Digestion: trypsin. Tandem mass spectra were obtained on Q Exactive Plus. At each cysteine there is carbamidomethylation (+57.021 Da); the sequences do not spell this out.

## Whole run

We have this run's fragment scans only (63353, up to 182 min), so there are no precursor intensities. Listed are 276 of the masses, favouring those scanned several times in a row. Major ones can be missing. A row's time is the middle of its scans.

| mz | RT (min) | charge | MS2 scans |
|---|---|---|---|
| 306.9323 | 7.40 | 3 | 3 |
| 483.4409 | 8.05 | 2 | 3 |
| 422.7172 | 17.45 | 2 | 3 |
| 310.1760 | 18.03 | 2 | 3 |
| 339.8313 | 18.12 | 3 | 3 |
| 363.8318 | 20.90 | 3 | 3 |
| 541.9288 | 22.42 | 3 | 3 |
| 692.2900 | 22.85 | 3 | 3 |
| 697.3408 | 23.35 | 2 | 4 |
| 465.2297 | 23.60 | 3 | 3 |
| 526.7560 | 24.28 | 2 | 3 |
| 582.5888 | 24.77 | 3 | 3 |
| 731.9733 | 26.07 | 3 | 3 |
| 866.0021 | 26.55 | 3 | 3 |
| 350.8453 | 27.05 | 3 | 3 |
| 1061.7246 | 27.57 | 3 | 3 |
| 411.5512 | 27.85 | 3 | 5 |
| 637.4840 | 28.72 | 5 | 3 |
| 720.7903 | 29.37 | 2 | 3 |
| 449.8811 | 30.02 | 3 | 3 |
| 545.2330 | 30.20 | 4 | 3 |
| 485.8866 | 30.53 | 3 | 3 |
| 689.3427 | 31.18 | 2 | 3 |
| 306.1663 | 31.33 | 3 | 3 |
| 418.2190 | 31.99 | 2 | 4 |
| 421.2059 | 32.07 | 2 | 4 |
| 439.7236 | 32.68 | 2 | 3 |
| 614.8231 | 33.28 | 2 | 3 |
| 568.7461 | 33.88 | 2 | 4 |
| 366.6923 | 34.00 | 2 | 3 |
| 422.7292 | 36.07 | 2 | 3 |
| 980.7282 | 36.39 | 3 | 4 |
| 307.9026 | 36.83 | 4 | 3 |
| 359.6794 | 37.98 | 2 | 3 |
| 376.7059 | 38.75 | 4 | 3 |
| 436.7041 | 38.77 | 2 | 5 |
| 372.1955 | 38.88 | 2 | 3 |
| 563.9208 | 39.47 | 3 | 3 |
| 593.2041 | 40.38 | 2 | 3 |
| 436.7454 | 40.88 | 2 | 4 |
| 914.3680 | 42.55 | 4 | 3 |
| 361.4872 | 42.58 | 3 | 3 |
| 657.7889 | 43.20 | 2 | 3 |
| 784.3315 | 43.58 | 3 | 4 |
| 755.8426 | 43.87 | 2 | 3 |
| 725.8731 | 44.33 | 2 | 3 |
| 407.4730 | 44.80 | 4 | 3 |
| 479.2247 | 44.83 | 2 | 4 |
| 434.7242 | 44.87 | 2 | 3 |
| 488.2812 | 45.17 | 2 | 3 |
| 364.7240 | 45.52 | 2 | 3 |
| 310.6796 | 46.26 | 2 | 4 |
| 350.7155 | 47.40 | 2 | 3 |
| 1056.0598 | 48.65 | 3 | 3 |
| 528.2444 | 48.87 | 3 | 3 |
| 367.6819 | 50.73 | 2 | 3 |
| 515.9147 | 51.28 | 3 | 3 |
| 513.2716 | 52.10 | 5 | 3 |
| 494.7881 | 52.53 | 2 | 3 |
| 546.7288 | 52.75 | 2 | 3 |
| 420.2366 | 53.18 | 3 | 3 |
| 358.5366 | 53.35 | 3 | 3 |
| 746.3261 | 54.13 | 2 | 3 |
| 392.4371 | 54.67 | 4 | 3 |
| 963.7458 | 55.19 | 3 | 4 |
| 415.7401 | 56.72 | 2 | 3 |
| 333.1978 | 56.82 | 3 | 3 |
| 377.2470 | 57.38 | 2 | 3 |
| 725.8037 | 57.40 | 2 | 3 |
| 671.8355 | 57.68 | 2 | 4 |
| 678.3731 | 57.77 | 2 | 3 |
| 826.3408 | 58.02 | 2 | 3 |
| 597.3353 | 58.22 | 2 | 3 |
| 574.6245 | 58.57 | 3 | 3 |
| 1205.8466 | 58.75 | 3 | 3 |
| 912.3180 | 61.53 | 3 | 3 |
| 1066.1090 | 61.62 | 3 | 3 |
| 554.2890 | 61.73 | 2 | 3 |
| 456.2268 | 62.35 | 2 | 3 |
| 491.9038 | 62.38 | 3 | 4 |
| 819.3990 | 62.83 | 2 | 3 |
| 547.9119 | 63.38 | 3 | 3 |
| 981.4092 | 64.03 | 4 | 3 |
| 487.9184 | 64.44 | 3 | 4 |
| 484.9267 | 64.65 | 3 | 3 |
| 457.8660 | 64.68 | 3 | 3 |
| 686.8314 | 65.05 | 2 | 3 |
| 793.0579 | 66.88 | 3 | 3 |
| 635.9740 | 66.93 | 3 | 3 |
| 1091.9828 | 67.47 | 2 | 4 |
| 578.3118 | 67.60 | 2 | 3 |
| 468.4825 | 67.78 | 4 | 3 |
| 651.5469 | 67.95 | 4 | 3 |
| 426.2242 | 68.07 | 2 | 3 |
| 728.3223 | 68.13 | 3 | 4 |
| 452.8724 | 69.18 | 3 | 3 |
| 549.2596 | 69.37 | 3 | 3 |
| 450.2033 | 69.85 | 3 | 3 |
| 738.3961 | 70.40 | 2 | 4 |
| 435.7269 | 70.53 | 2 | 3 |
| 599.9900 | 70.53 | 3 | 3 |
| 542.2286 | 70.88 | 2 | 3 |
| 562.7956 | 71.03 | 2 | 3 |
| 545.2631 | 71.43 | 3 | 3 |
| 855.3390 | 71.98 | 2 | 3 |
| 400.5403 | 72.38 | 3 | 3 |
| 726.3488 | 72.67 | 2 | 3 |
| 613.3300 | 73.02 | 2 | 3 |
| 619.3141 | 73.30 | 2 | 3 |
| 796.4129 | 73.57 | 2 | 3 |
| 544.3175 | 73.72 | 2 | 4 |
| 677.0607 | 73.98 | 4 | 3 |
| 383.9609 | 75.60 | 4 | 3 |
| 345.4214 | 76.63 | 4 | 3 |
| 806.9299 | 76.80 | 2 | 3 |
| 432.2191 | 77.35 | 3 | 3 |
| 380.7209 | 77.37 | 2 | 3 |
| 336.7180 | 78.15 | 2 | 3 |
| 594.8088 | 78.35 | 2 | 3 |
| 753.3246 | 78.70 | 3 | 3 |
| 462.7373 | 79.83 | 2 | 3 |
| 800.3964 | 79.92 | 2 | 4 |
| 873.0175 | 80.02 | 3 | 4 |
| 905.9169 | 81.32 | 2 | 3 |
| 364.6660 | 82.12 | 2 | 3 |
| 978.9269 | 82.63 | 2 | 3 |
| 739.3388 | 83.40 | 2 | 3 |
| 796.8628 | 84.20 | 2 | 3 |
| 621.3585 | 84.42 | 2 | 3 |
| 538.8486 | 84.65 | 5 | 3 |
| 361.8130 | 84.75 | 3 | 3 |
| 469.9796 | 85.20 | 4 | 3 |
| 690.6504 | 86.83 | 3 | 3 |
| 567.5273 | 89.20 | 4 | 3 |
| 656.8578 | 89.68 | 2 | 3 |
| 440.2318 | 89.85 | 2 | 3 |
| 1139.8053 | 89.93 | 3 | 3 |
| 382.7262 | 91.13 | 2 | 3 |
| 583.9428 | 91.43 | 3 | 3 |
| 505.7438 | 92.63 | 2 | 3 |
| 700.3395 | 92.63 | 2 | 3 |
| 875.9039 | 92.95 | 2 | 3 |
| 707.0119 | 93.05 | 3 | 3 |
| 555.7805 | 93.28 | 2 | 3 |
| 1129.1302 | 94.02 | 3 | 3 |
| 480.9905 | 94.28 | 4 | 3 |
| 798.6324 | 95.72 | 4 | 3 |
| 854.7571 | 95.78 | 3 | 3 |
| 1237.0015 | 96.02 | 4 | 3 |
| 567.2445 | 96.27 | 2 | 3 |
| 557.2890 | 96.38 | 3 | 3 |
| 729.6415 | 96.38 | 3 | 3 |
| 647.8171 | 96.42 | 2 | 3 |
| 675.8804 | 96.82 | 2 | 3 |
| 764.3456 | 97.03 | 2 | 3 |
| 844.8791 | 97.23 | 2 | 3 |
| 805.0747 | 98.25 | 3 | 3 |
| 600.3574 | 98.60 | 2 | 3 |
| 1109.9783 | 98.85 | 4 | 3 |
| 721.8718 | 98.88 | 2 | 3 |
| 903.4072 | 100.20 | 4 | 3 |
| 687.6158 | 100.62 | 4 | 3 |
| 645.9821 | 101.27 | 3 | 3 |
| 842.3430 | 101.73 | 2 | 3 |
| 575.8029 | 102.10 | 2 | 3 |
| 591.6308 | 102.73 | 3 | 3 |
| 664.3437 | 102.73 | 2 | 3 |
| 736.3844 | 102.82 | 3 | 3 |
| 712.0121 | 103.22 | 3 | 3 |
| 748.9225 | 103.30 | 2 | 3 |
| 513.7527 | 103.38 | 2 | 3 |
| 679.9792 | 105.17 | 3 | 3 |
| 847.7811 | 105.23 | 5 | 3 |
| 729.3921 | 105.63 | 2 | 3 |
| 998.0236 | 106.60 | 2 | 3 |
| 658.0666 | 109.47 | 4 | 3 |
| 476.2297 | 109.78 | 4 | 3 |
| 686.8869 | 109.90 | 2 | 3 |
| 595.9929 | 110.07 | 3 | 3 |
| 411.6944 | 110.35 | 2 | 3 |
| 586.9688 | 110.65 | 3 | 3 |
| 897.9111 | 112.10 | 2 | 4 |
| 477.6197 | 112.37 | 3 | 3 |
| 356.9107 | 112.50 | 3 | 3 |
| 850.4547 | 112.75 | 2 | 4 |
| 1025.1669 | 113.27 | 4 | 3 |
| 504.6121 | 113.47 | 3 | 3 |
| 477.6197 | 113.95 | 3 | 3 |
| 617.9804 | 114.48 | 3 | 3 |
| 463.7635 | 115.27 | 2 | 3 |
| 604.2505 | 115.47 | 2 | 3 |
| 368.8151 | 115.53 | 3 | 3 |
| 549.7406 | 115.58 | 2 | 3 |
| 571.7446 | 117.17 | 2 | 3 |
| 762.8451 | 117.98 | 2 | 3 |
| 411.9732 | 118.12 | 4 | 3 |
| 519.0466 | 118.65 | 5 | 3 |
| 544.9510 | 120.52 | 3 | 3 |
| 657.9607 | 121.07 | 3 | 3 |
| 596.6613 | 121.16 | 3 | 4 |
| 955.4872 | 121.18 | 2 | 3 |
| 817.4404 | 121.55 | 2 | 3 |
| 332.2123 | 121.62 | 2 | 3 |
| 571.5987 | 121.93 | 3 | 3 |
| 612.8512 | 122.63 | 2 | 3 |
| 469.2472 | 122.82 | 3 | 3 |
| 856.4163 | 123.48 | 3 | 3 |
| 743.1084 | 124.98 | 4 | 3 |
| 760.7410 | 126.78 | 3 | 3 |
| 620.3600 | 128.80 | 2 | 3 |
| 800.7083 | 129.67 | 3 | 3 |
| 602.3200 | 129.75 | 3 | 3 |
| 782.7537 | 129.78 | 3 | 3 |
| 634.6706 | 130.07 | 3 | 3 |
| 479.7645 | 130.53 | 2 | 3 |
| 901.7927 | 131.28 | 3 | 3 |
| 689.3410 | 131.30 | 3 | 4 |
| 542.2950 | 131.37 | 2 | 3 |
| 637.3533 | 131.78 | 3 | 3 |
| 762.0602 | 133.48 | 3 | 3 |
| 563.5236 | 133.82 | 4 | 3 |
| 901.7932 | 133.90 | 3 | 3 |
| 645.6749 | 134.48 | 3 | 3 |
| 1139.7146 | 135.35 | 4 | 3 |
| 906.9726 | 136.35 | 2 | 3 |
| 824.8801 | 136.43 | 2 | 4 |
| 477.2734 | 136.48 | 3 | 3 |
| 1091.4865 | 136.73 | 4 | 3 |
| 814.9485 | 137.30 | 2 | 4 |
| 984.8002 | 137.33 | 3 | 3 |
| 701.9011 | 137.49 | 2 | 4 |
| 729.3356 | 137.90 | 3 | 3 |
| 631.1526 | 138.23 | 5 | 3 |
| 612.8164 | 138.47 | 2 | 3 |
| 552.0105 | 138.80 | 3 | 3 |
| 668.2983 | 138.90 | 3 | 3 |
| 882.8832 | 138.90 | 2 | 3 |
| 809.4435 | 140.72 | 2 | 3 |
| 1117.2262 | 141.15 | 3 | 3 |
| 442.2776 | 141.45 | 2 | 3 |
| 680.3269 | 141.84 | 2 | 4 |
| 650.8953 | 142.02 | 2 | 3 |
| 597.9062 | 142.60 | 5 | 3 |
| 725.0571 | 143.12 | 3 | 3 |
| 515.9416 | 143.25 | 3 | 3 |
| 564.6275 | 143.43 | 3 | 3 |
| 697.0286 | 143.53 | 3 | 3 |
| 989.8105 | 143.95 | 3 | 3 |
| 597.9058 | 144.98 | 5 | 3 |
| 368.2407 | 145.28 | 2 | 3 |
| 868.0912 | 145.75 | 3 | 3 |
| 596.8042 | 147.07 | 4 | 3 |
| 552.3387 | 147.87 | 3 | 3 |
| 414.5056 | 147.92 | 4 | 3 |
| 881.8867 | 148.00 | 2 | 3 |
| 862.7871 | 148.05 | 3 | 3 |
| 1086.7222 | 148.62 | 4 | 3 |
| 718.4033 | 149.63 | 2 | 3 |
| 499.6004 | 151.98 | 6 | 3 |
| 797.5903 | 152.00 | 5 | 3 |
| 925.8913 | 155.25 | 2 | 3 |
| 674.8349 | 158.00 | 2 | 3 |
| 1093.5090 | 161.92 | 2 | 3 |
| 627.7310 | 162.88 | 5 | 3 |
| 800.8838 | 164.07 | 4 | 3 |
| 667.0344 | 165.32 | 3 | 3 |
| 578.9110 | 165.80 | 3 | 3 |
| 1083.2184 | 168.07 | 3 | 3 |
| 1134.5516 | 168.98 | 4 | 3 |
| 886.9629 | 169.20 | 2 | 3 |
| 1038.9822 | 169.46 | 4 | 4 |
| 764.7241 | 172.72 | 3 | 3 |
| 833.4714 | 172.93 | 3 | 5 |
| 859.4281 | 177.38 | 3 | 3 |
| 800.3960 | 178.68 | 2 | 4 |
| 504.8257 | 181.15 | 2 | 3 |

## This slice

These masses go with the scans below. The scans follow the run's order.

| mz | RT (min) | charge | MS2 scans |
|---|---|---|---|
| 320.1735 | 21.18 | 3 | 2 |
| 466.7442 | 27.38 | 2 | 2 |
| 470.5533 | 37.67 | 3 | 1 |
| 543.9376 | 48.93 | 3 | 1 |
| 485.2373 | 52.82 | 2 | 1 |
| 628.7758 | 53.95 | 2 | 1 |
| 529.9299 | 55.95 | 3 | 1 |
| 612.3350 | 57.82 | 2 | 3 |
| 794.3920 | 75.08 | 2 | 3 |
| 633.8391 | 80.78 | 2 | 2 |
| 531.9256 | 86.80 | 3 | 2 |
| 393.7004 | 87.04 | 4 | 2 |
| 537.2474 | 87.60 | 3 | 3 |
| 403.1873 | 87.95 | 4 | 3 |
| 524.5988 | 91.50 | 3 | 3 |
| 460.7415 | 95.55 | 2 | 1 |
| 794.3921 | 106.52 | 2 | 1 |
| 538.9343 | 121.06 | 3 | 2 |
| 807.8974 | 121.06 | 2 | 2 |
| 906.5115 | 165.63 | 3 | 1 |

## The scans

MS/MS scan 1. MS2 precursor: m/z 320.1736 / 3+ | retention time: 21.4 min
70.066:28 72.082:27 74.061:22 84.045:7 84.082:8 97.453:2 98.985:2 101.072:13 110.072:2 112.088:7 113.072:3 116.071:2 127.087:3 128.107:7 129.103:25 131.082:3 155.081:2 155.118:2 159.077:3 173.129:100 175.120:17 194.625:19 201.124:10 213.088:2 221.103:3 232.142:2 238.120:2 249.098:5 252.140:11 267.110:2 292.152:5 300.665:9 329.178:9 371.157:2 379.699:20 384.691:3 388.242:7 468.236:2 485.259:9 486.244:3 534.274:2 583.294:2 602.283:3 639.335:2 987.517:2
First choice: TVTGPDGRR
Confidence in the match: 99%
Annotated peaks:
mz,ion
70.066,immonium P
72.082,immonium V
74.061,a1
112.088,immonium R-NH3
127.087,GP-CO internal
131.082,TG-CO internal
155.081,GP internal
159.077,TG internal
173.129,a2
175.120,y1
194.625,y3(2+)
201.124,b2
213.088,PD internal
252.140,y4(2+)
292.152,y5-NH3(2+)
300.665,y5(2+)
329.178,y6(2+)
371.157,TGPD internal
379.699,y7(2+)
388.242,y3
485.259,y4-H2O
486.244,y4-NH3
583.294,y5-NH3
639.335,y6-H2O

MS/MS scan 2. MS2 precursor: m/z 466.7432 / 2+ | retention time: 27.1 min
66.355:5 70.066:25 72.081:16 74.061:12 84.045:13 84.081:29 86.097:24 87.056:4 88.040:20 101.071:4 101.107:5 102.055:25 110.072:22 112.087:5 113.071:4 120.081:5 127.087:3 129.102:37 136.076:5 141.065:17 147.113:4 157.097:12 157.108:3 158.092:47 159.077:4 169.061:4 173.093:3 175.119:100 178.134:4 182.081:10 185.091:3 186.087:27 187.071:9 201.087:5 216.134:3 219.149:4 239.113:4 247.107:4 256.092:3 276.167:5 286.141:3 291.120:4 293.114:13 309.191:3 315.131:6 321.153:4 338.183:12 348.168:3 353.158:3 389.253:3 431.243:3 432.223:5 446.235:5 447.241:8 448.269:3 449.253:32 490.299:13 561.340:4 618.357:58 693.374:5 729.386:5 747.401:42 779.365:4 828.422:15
First choice: NAEGATITR
Confidence in the match: 99%
Annotated peaks:
mz,ion
74.061,immonium T
84.045,immonium E-H2O
86.097,immonium L/I
87.056,a1
102.055,immonium E
112.087,immonium R-NH3
157.108,y1-H2O
158.092,a2
159.077,EG-CO internal
169.061,b2-NH3
173.093,AT internal
175.119,y1
186.087,b2
187.071,EG internal
201.087,AE internal
276.167,y2
315.131,b3
389.253,y3
490.299,y4
561.340,y5
618.357,y6
729.386,y7-H2O
747.401,y7

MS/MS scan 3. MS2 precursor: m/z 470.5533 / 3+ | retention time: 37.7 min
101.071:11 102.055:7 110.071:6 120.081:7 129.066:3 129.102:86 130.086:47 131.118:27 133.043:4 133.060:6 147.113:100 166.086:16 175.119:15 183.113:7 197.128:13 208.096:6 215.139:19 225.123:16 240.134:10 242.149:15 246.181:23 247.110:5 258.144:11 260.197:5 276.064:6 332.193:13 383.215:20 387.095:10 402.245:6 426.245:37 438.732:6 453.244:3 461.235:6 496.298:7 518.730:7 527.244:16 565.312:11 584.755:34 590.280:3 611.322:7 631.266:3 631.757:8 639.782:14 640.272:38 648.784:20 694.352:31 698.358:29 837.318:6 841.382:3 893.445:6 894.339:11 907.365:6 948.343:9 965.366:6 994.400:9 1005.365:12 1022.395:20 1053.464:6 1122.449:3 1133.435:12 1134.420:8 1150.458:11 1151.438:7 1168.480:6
First choice: IQDCFREEGQK
Confidence in the match: 99%
Annotated peaks:
mz,ion
101.071,immonium Q
102.055,immonium E
120.081,immonium F
129.102,y1-H2O
130.086,y1-NH3
133.043,immonium C(cam)
147.113,y1
225.123,b2-NH3
242.149,b2
258.144,y2-NH3
332.193,y3
461.235,y4
518.730,y8-NH3(2+)
527.244,y8(2+)
584.755,y9(2+)
590.280,y5
639.782,y10-H2O(2+)
640.272,y10-NH3(2+)
648.784,y10(2+)
893.445,y7

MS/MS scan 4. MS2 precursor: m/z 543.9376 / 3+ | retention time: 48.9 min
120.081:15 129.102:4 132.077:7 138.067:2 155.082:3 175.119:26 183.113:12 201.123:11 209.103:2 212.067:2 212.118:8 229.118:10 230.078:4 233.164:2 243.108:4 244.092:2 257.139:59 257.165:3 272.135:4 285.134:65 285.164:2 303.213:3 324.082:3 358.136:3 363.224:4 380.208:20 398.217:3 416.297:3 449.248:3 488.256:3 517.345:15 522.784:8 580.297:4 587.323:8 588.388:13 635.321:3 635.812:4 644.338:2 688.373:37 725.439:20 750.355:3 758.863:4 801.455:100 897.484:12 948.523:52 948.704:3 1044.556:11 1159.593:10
First choice: LDNQDFGDHATLKR
Confidence in the match: 99%
Annotated peaks:
mz,ion
120.081,immonium F
175.119,y1
201.123,a2
229.118,b2
303.213,y2
358.136,DNQ internal
363.224,y6(2+)
416.297,y3
449.248,y8(2+)
517.345,y4
522.784,y9(2+)
580.297,y10(2+)
588.388,y5
635.321,y11-H2O(2+)
635.812,y11-NH3(2+)
725.439,y6
750.355,y13-NH3(2+)
758.863,y13(2+)
897.484,y8
1044.556,y9
1159.593,y10

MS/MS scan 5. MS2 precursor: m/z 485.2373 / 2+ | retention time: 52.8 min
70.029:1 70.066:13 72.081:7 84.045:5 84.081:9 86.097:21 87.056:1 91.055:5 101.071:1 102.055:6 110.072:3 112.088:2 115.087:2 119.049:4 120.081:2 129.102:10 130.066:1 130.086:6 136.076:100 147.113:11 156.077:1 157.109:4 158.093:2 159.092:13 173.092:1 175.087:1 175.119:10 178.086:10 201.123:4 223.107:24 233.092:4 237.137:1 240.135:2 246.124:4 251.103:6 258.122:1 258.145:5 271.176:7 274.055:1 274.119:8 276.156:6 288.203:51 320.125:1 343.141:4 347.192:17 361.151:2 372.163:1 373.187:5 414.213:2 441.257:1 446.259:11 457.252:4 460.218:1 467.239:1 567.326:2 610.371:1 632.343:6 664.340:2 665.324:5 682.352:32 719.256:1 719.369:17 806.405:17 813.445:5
First choice: YSSWVAEK
Confidence in the match: 99%
Annotated peaks:
mz,ion
72.081,immonium V
84.045,immonium E-H2O
84.081,immonium K-NH3
102.055,immonium E
129.102,y1-H2O
130.086,y1-NH3
136.076,immonium Y
147.113,y1
159.092,immonium W
223.107,a2
233.092,b2-H2O
246.124,SW-CO internal
251.103,b2
258.145,y2-H2O
274.119,SW internal
276.156,y2
320.125,b3-H2O
343.141,SSW-H2O internal
347.192,y3
361.151,SSW internal
373.187,SWV internal
446.259,y4
460.218,SSWV internal
632.343,y5
719.369,y6
806.405,y7

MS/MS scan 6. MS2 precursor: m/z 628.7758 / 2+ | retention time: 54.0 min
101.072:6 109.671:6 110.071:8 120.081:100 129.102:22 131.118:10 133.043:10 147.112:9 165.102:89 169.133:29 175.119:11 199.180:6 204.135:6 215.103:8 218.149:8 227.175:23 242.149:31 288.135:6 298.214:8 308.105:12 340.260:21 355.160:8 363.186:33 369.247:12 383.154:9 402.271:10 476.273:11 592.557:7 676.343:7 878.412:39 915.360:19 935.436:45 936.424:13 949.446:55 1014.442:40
First choice: FCASDAEISEK
Confidence in the match: 99%
Annotated peaks:
mz,ion
120.081,immonium F
129.102,y1-H2O
133.043,immonium C(cam)
147.112,y1
308.105,b2
363.186,y3
476.273,y4
676.343,y6
878.412,y8
949.446,y9

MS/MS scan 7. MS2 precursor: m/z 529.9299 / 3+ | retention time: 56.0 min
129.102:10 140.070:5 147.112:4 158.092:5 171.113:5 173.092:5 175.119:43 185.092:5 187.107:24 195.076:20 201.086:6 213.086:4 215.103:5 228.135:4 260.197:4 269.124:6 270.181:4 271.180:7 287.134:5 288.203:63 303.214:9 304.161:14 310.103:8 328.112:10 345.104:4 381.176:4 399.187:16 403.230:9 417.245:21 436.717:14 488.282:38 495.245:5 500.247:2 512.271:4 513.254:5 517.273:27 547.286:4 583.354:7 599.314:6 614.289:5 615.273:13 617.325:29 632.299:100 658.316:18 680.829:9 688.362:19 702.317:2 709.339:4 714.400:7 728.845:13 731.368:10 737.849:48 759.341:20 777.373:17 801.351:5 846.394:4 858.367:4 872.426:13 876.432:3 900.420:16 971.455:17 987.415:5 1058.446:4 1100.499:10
First choice: IGGH[Oxidation]GAEYVAEALER
Confidence in the match: 70%
Annotated peaks:
mz,ion
158.092,y1-NH3
171.113,b2
175.119,y1
228.135,b3
287.134,y2-NH3
304.161,y2
417.245,y3
488.282,y4
599.314,y5-H2O
617.325,y5
680.829,y12(2+)
688.362,y6
709.339,y13(2+)
728.845,y14-H2O(2+)
737.849,y14(2+)
801.351,b8
872.426,a9
900.420,b9
971.455,b10
1100.499,b11

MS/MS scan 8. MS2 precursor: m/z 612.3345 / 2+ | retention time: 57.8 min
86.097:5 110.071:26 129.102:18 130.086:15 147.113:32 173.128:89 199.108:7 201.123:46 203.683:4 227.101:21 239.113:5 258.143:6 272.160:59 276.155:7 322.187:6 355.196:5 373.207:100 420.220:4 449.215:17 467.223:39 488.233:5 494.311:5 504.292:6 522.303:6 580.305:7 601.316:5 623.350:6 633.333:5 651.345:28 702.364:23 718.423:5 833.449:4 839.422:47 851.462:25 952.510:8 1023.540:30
First choice: TVAIHTLDPEK
Confidence in the match: 99%
Annotated peaks:
mz,ion
86.097,immonium L/I
110.071,immonium H
129.102,y1-H2O
130.086,y1-NH3
147.113,y1
173.128,a2
199.108,PE-CO internal
201.123,b2
227.101,PE internal
239.113,HT internal
258.143,y2-H2O
272.160,b3
276.155,y2
322.187,AIH internal
355.196,y3-H2O
373.207,y3
420.220,y7(2+)
467.223,HTLD internal
488.233,y4
494.311,a5
504.292,b5-H2O
522.303,b5
601.316,y5
623.350,b6
702.364,y6
718.423,b7-H2O
833.449,b8-H2O
839.422,y7
851.462,b8
952.510,y8
1023.540,y9

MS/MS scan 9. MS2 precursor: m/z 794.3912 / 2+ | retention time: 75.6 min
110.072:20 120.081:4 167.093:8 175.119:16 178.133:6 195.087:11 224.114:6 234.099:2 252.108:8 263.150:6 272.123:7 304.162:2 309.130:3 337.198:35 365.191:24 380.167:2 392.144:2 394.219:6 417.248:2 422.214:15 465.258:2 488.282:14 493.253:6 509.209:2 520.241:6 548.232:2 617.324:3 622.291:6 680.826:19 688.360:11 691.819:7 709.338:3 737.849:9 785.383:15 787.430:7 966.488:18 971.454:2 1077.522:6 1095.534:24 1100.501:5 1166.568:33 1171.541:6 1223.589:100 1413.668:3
First choice: not identified

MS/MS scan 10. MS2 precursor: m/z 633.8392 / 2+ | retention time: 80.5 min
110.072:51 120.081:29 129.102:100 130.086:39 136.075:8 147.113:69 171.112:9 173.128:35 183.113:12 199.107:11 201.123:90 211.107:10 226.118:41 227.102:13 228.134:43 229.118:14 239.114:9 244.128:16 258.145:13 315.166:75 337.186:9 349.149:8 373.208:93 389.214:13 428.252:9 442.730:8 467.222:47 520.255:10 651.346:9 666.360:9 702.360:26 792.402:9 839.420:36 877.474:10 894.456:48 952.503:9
Against scan 8, this peptide measures about 43.01 Da heavier. Shared peaks include that scan's y1, y3, y6, y7 and y8. Shifted by that mass: that scan's b2 to 244.128, b3 to 315.166, b6 to 666.360, b8 to 894.456.
First choice: [Carbamyl]-TVAIHTLDPEK
Confidence in the match: 90%
Annotated peaks:
mz,ion
110.072,immonium H
129.102,y1-H2O
130.086,y1-NH3
147.113,y1
171.112,VA internal
199.107,PE-CO internal
201.123,LD-CO internal
226.118,b2-H2O
227.102,PE internal
229.118,LD internal
239.114,HT internal
244.128,b2
258.145,y2-H2O
315.166,b3
373.208,y3
428.252,b4
467.222,HTLD internal
666.360,b6
702.360,y6
839.420,y7
894.456,b8
952.503,y8

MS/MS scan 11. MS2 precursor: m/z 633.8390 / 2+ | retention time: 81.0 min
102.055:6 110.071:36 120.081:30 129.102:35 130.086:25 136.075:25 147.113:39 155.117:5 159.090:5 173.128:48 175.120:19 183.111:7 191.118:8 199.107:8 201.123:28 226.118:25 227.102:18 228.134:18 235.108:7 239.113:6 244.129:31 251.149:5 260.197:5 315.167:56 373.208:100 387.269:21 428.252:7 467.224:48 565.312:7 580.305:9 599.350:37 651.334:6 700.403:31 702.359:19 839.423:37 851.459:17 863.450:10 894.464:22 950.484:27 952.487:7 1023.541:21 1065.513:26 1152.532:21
The same precursor as scan 10. Shared peaks include that scan's b2, b3, b4, b8, y1, y3, y6 and y7.
First choice: [Carbamyl]-TVAIHTLDPEK
Confidence in the match: 85%
Annotated peaks:
mz,ion
102.055,immonium E
110.071,immonium H
129.102,y1-H2O
130.086,y1-NH3
147.113,y1
199.107,PE-CO internal
226.118,b2-H2O
227.102,PE internal
239.113,HT internal
244.129,b2
251.149,IH internal
315.167,b3
373.208,y3
428.252,b4
467.224,HTLD internal
565.312,b5
702.359,y6
839.423,y7
894.464,b8
1023.541,y9

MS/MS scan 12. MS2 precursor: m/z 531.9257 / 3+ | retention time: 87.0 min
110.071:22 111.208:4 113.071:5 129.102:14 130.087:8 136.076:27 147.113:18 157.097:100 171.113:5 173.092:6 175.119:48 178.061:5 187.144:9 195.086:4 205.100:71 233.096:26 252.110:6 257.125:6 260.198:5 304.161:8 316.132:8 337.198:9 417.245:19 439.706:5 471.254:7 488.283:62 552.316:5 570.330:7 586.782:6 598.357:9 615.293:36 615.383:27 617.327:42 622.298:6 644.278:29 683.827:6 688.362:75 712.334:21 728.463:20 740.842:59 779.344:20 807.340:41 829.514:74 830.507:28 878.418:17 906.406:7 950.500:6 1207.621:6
First choice: IGGHGAEYVAEALER, carrying a sodium ion in place of a proton (+21.982 Da) at an undetermined site
Confidence in the match: 90%
Annotated peaks:
mz,ion
110.071,immonium H
136.076,immonium Y
171.113,b2
175.119,y1
195.086,GH internal
252.110,GGH internal
304.161,y2
417.245,y3
471.254,y4-NH3
488.283,y4
586.782,y10(2+)
615.293,y11(2+)
617.327,y5
644.278,b7
683.827,y12(2+)
688.362,y6
712.334,y13(2+)
740.842,y14(2+)
779.344,a8
807.340,b8
878.418,a9
906.406,b9
950.500,y8

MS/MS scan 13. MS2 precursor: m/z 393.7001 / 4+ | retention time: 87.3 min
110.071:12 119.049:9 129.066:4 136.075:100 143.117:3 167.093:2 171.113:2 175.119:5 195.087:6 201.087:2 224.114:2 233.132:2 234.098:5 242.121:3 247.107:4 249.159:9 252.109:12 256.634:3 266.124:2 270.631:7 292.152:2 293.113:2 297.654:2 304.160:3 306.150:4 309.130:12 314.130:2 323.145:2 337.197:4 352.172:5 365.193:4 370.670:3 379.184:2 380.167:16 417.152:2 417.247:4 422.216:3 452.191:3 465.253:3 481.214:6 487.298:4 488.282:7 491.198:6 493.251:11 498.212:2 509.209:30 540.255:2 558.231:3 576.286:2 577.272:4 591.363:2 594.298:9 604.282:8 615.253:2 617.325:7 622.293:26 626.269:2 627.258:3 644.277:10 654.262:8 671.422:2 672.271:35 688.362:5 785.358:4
Relative to scan 12, the neutral mass is about 21.98 Da lighter. Recurring here: scan 12's b2, y1, y2, y3, y4, y5 and y6. Moved by the same mass: that scan's b7 to 622.293, b8 to 785.358.
First choice: IGGHGAEYVAEALER
Confidence in the match: 99%
Annotated peaks:
mz,ion
110.071,immonium H
129.066,GA internal
136.075,immonium Y
143.117,a2
167.093,GH-CO internal
171.113,b2
175.119,y1
195.087,GH internal
201.087,AE internal
252.109,GGH internal
266.124,HGA internal
293.113,EY internal
304.160,y2
309.130,GGHG internal
323.145,GHGA internal
337.197,a4
365.193,b4
417.247,y3
422.216,b5
465.253,a6
488.282,y4
493.251,b6
594.298,a7
604.282,b7-H2O
617.325,y5
622.293,b7
688.362,y6
785.358,b8

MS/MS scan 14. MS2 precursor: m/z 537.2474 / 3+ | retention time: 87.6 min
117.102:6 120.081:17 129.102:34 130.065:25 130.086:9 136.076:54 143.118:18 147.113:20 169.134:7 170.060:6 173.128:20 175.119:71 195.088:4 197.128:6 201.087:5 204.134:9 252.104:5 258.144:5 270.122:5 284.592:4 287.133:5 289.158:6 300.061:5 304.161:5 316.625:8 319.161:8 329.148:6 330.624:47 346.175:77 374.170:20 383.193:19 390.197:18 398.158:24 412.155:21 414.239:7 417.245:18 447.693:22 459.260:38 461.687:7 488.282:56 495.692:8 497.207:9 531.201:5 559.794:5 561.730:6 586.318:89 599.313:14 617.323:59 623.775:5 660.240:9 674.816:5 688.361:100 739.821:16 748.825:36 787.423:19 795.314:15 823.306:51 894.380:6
Compared with scan 13, the neutral mass is about 37.95 Da heavier. Shared peaks include that scan's y1, y2, y3, y4, y5 and y6. Shifted by that mass: that scan's b7 to 660.240, b8 to 823.306.
First choice: IGGHGAEYVAEALER with a calcium ion in place of two protons (+37.947 Da); the site is not settled
Confidence in the match: 90%
Annotated peaks:
mz,ion
136.076,immonium Y
143.118,a2
175.119,y1
195.088,GH internal
201.087,AE internal
287.133,y2-NH3
304.161,y2
330.624,b7(2+)
412.155,b8(2+)
417.245,y3
461.687,b9(2+)
488.282,y4
497.207,b10(2+)
561.730,b11(2+)
599.313,y5-H2O
617.323,y5
660.240,b7
688.361,y6
739.821,y14-H2O(2+)
748.825,y14(2+)
787.423,y7
823.306,b8

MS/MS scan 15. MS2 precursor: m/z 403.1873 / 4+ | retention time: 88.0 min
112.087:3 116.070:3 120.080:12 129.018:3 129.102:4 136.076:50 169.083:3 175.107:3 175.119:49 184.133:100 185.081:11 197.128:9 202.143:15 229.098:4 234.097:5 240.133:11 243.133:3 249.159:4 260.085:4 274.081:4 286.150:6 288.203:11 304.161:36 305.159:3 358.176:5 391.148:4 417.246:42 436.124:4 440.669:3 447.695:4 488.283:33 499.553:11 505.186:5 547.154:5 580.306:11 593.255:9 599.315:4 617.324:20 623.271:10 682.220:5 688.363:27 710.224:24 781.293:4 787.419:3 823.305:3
Same neutral mass as scan 14, at another charge and at about the same time. The peaks in common include that scan's b8, y1, y2, y3, y4, y5 and y6.
First choice: IGGHGAEYVAEALER, carrying a calcium ion in place of two protons (+37.947 Da) at an undetermined site
Confidence in the match: 90%
Annotated peaks:
mz,ion
112.087,immonium R-NH3
136.076,immonium Y
175.119,y1
243.133,LE internal
286.150,y2-H2O
304.161,y2
417.246,y3
488.283,y4
499.553,y14(3+)
599.315,y5-H2O
617.324,y5
623.271,y11(2+)
688.363,y6
823.305,b8

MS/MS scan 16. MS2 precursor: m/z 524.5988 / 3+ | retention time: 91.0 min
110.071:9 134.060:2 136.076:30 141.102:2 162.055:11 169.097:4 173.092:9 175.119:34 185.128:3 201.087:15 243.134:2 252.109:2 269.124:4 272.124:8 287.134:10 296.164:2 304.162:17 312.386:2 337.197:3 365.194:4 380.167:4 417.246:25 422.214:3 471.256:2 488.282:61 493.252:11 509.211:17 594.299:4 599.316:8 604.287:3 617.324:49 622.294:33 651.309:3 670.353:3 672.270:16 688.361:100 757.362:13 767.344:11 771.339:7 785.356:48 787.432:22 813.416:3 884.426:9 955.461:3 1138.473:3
The same neutral mass as scan 13, in a different charge state, but 4 min later. The peaks in common include scan 13's b7, b8, y1, y2, y3, y4, y5 and y6.
First choice: IGGHGAEYVAEALER
Confidence in the match: 99%
Annotated peaks:
mz,ion
110.071,immonium H
136.076,immonium Y
173.092,AE-CO internal
175.119,y1
185.128,AL internal
201.087,AE internal
243.134,LE internal
252.109,GGH internal
272.124,AEA internal
287.134,y2-NH3
304.162,y2
337.197,a4
365.194,b4
417.246,y3
422.214,b5
471.256,y4-NH3
488.282,y4
493.252,b6
594.299,a7
599.316,y5-H2O
604.287,b7-H2O
617.324,y5
622.294,b7
670.353,y6-H2O
688.361,y6
757.362,a8
767.344,b8-H2O
785.356,b8
787.432,y7
884.426,b9
955.461,b10

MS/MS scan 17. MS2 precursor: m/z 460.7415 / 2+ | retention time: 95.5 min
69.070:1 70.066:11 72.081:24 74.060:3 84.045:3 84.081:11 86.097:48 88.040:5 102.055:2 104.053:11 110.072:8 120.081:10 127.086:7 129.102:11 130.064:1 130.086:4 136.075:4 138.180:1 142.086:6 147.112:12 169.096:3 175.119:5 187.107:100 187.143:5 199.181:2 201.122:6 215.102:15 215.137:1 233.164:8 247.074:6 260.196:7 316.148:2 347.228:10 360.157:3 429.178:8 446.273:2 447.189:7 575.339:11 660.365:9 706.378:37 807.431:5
First choice: DVMDLSLK
Confidence in the match: 98%
Annotated peaks:
mz,ion
72.081,immonium V
84.081,immonium K-NH3
86.097,immonium L/I
88.040,a1
104.053,immonium M
129.102,y1-H2O
130.086,y1-NH3
147.112,y1
187.107,a2
201.122,LS internal
215.102,b2
247.074,MD internal
260.196,y2
316.148,DLS internal
347.228,y3
360.157,MDL internal
447.189,MDLS internal
575.339,y5
706.378,y6

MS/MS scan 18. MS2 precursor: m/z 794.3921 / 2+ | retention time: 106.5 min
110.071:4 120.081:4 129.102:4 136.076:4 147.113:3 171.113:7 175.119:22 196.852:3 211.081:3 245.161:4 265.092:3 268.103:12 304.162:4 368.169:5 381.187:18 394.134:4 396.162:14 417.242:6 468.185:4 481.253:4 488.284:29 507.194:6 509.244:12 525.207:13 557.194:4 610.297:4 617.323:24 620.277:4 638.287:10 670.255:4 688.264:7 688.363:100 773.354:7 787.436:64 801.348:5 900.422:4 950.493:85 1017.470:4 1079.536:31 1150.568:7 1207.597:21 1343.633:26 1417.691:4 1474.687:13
Compared with scan 16, the neutral mass is about 16.00 Da heavier. Shared peaks include that scan's y1, y2, y3, y4, y5, y6 and y7. Moved by the same mass: that scan's b4 to 381.187, b6 to 509.244, b7 to 638.287, b8 to 801.348, b9 to 900.422.
First choice: IGGH[Oxidation]GAEYVAEALER
Confidence in the match: 75%
Annotated peaks:
mz,ion
110.071,immonium H
136.076,immonium Y
171.113,b2
175.119,y1
211.081,GH[Oxidation] internal
268.103,GGH[Oxidation] internal
304.162,y2
381.187,b4
417.242,y3
481.253,a6
488.284,y4
509.244,b6
610.297,a7
617.323,y5
620.277,b7-H2O
638.287,b7
688.363,y6
773.354,a8
787.436,y7
801.348,b8
900.422,b9
950.493,y8
1079.536,y9
1150.568,y10
1207.597,y11
1343.633,y12-NH3
1474.687,y14

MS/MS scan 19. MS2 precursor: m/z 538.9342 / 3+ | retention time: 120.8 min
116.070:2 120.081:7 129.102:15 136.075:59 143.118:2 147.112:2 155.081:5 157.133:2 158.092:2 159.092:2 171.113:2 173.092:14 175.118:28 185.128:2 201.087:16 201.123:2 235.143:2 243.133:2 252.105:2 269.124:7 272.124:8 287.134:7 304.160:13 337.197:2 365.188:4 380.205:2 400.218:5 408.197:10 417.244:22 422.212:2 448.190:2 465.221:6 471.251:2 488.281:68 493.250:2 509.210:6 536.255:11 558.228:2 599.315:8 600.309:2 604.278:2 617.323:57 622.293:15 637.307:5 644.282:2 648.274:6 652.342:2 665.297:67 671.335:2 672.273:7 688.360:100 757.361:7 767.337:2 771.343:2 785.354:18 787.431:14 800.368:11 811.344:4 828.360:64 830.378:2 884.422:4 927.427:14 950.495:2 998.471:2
Against scan 16, this peptide measures about 43.01 Da heavier. Recurring here: scan 16's y1, y2, y3, y4, y5, y6 and y7. Moved by the same mass: scan 16's b4 to 408.197, b5 to 465.221, b6 to 536.255, b7 to 665.297, b8 to 828.360.
First choice: [Carbamyl]-IGGHGAEYVAEALER
Confidence in the match: 75%
Annotated peaks:
mz,ion
129.102,a1
136.075,immonium Y
143.118,VA-CO internal
157.133,AL-CO internal
158.092,y1-NH3
171.113,VA internal
173.092,AE-CO internal
175.118,y1
185.128,AL internal
201.087,AE internal
243.133,LE internal
272.124,AEA internal
287.134,y2-NH3
304.160,y2
380.205,a4
400.218,y3-NH3
408.197,b4
417.244,y3
465.221,b5
471.251,y4-NH3
488.281,y4
536.255,b6
599.315,y5-H2O
617.323,y5
637.307,a7
665.297,b7
671.335,y6-NH3
688.360,y6
787.431,y7
800.368,a8
828.360,b8
927.427,b9
950.495,y8
998.471,b10

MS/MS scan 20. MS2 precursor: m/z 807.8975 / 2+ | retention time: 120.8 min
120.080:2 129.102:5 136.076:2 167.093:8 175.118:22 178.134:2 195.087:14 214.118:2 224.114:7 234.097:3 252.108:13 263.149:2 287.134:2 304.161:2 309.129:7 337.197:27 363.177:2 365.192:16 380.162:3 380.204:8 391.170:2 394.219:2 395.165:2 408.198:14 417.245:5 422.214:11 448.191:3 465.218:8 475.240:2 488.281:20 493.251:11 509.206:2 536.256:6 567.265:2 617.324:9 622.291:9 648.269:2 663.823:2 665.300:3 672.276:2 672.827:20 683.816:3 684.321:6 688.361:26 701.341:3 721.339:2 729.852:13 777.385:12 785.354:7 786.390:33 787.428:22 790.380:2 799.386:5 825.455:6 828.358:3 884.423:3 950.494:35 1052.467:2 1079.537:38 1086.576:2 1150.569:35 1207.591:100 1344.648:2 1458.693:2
Relative to scan 16, this peptide measures about 43.01 Da heavier. Shared peaks include scan 16's y1, y2, y3, y4, y5, y6 and y7. Moved by the same mass: scan 16's b4 to 408.198, b5 to 465.218, b6 to 536.256, b7 to 665.300, b8 to 828.358.
First choice: [Carbamyl]-IGGHGAEYVAEALER
Confidence in the match: 90%
Annotated peaks:
mz,ion
129.102,a1
136.076,immonium Y
167.093,GH-CO internal
175.118,y1
195.087,GH internal
214.118,b2
252.108,GGH internal
287.134,y2-NH3
304.161,y2
309.129,GGHG internal
380.204,a4
394.219,y7(2+)
395.165,HGAE internal
408.198,b4
417.245,y3
465.218,b5
488.281,y4
536.256,b6
617.324,y5
663.823,y12-H2O(2+)
665.300,b7
672.827,y12(2+)
688.361,y6
701.341,y13(2+)
721.339,y14-NH3(2+)
729.852,y14(2+)
787.428,y7
799.386,prec-NH3(2+)
828.358,b8
950.494,y8
1079.537,y9
1150.569,y10
1207.591,y11
1344.648,y12
1458.693,y14

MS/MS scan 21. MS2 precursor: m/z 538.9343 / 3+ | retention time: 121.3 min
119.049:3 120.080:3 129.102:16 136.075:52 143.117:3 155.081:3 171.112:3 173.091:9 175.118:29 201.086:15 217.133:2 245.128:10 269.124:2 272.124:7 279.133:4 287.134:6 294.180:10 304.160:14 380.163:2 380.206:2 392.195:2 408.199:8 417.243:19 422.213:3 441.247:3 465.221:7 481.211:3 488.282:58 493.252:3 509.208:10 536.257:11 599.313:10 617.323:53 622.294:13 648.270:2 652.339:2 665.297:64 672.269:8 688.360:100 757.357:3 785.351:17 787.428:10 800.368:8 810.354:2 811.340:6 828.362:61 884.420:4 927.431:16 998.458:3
Same neutral mass as scan 20, in a different charge state. Recurring here: that scan's b8, y1, y2, y3, y4, y5, y6 and y7.
First choice: [Carbamyl]-IGGHGAEYVAEALER
Confidence in the match: 75%
Annotated peaks:
mz,ion
129.102,a1
136.075,immonium Y
143.117,VA-CO internal
171.112,VA internal
173.091,AE-CO internal
175.118,y1
201.086,AE internal
272.124,AEA internal
287.134,y2-NH3
304.160,y2
380.206,a4
408.199,b4
417.243,y3
465.221,b5
488.282,y4
536.257,b6
599.313,y5-H2O
617.323,y5
665.297,b7
688.360,y6
787.428,y7
800.368,a8
810.354,b8-H2O
828.362,b8
927.431,b9
998.458,b10

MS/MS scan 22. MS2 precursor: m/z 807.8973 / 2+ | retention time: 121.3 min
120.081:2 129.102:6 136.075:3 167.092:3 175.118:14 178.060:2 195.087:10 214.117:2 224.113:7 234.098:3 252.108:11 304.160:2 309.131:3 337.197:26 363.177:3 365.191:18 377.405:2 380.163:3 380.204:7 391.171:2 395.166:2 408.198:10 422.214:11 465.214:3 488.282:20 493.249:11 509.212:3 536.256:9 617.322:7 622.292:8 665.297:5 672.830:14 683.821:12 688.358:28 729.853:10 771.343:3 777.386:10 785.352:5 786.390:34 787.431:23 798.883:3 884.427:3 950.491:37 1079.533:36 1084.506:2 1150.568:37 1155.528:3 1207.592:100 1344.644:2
The same precursor as scan 20. The peaks in common include scan 20's y7, y8, y9, y10, y11, y12, y12(2+) and y14(2+).
First choice: [Carbamyl]-IGGHGAEYVAEALER
Confidence in the match: 90%
Annotated peaks:
mz,ion
129.102,a1
136.075,immonium Y
167.092,GH-CO internal
175.118,y1
195.087,GH internal
214.117,b2
252.108,GGH internal
304.160,y2
309.131,GGHG internal
380.204,a4
395.166,HGAE internal
408.198,b4
465.214,b5
488.282,y4
536.256,b6
617.322,y5
665.297,b7
672.830,y12(2+)
688.358,y6
729.853,y14(2+)
787.431,y7
798.883,prec-H2O(2+)
950.491,y8
1079.533,y9
1150.568,y10
1207.592,y11
1344.644,y12

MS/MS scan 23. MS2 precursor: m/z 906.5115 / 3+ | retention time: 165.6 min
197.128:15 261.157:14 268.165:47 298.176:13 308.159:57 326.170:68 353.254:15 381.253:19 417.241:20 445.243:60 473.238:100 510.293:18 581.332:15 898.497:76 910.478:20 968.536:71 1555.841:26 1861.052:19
First choice: [Gln->pyro-Glu]-QTIFLPVPGLIEASELKPGDLVGVNK
Confidence in the match: 90%
Annotated peaks:
mz,ion
197.128,PV internal
261.157,y2
268.165,PGL internal
298.176,a3
308.159,b3-H2O
326.170,b3
417.241,y4
445.243,a4
473.238,b4
510.293,PGLIE internal
898.497,y9
968.536,y19(2+)

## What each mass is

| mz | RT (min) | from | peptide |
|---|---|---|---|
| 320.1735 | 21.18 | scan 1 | TVTGPDGRR |
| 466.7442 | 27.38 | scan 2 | NAEGATITR |
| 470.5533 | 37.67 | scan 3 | IQDCFREEGQK |
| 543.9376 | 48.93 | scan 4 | LDNQDFGDHATLKR |
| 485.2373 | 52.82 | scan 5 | YSSWVAEK |
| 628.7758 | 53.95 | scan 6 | FCASDAEISEK |
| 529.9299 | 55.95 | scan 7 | IGGH[Oxidation]GAEYVAEALER (uncertain) |
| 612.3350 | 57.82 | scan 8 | TVAIHTLDPEK |
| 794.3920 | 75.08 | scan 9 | unlabelled |
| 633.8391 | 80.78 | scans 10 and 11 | [Carbamyl]-TVAIHTLDPEK |
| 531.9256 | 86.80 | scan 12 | IGGHGAEYVAEALER with a sodium ion in place of a proton (+21.982 Da) (unlocalised) |
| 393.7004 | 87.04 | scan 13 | IGGHGAEYVAEALER |
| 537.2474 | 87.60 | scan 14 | IGGHGAEYVAEALER plus a calcium ion in place of two protons (+37.947 Da), site not determined |
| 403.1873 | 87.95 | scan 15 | IGGHGAEYVAEALER plus a calcium ion in place of two protons (+37.947 Da), site not determined |
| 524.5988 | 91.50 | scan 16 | IGGHGAEYVAEALER |
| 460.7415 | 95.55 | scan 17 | DVMDLSLK |
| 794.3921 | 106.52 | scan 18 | IGGH[Oxidation]GAEYVAEALER (uncertain) |
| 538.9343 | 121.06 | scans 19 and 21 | [Carbamyl]-IGGHGAEYVAEALER (uncertain) |
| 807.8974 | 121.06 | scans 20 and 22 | [Carbamyl]-IGGHGAEYVAEALER |
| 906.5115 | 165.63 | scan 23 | [Gln->pyro-Glu]-QTIFLPVPGLIEASELKPGDLVGVNK |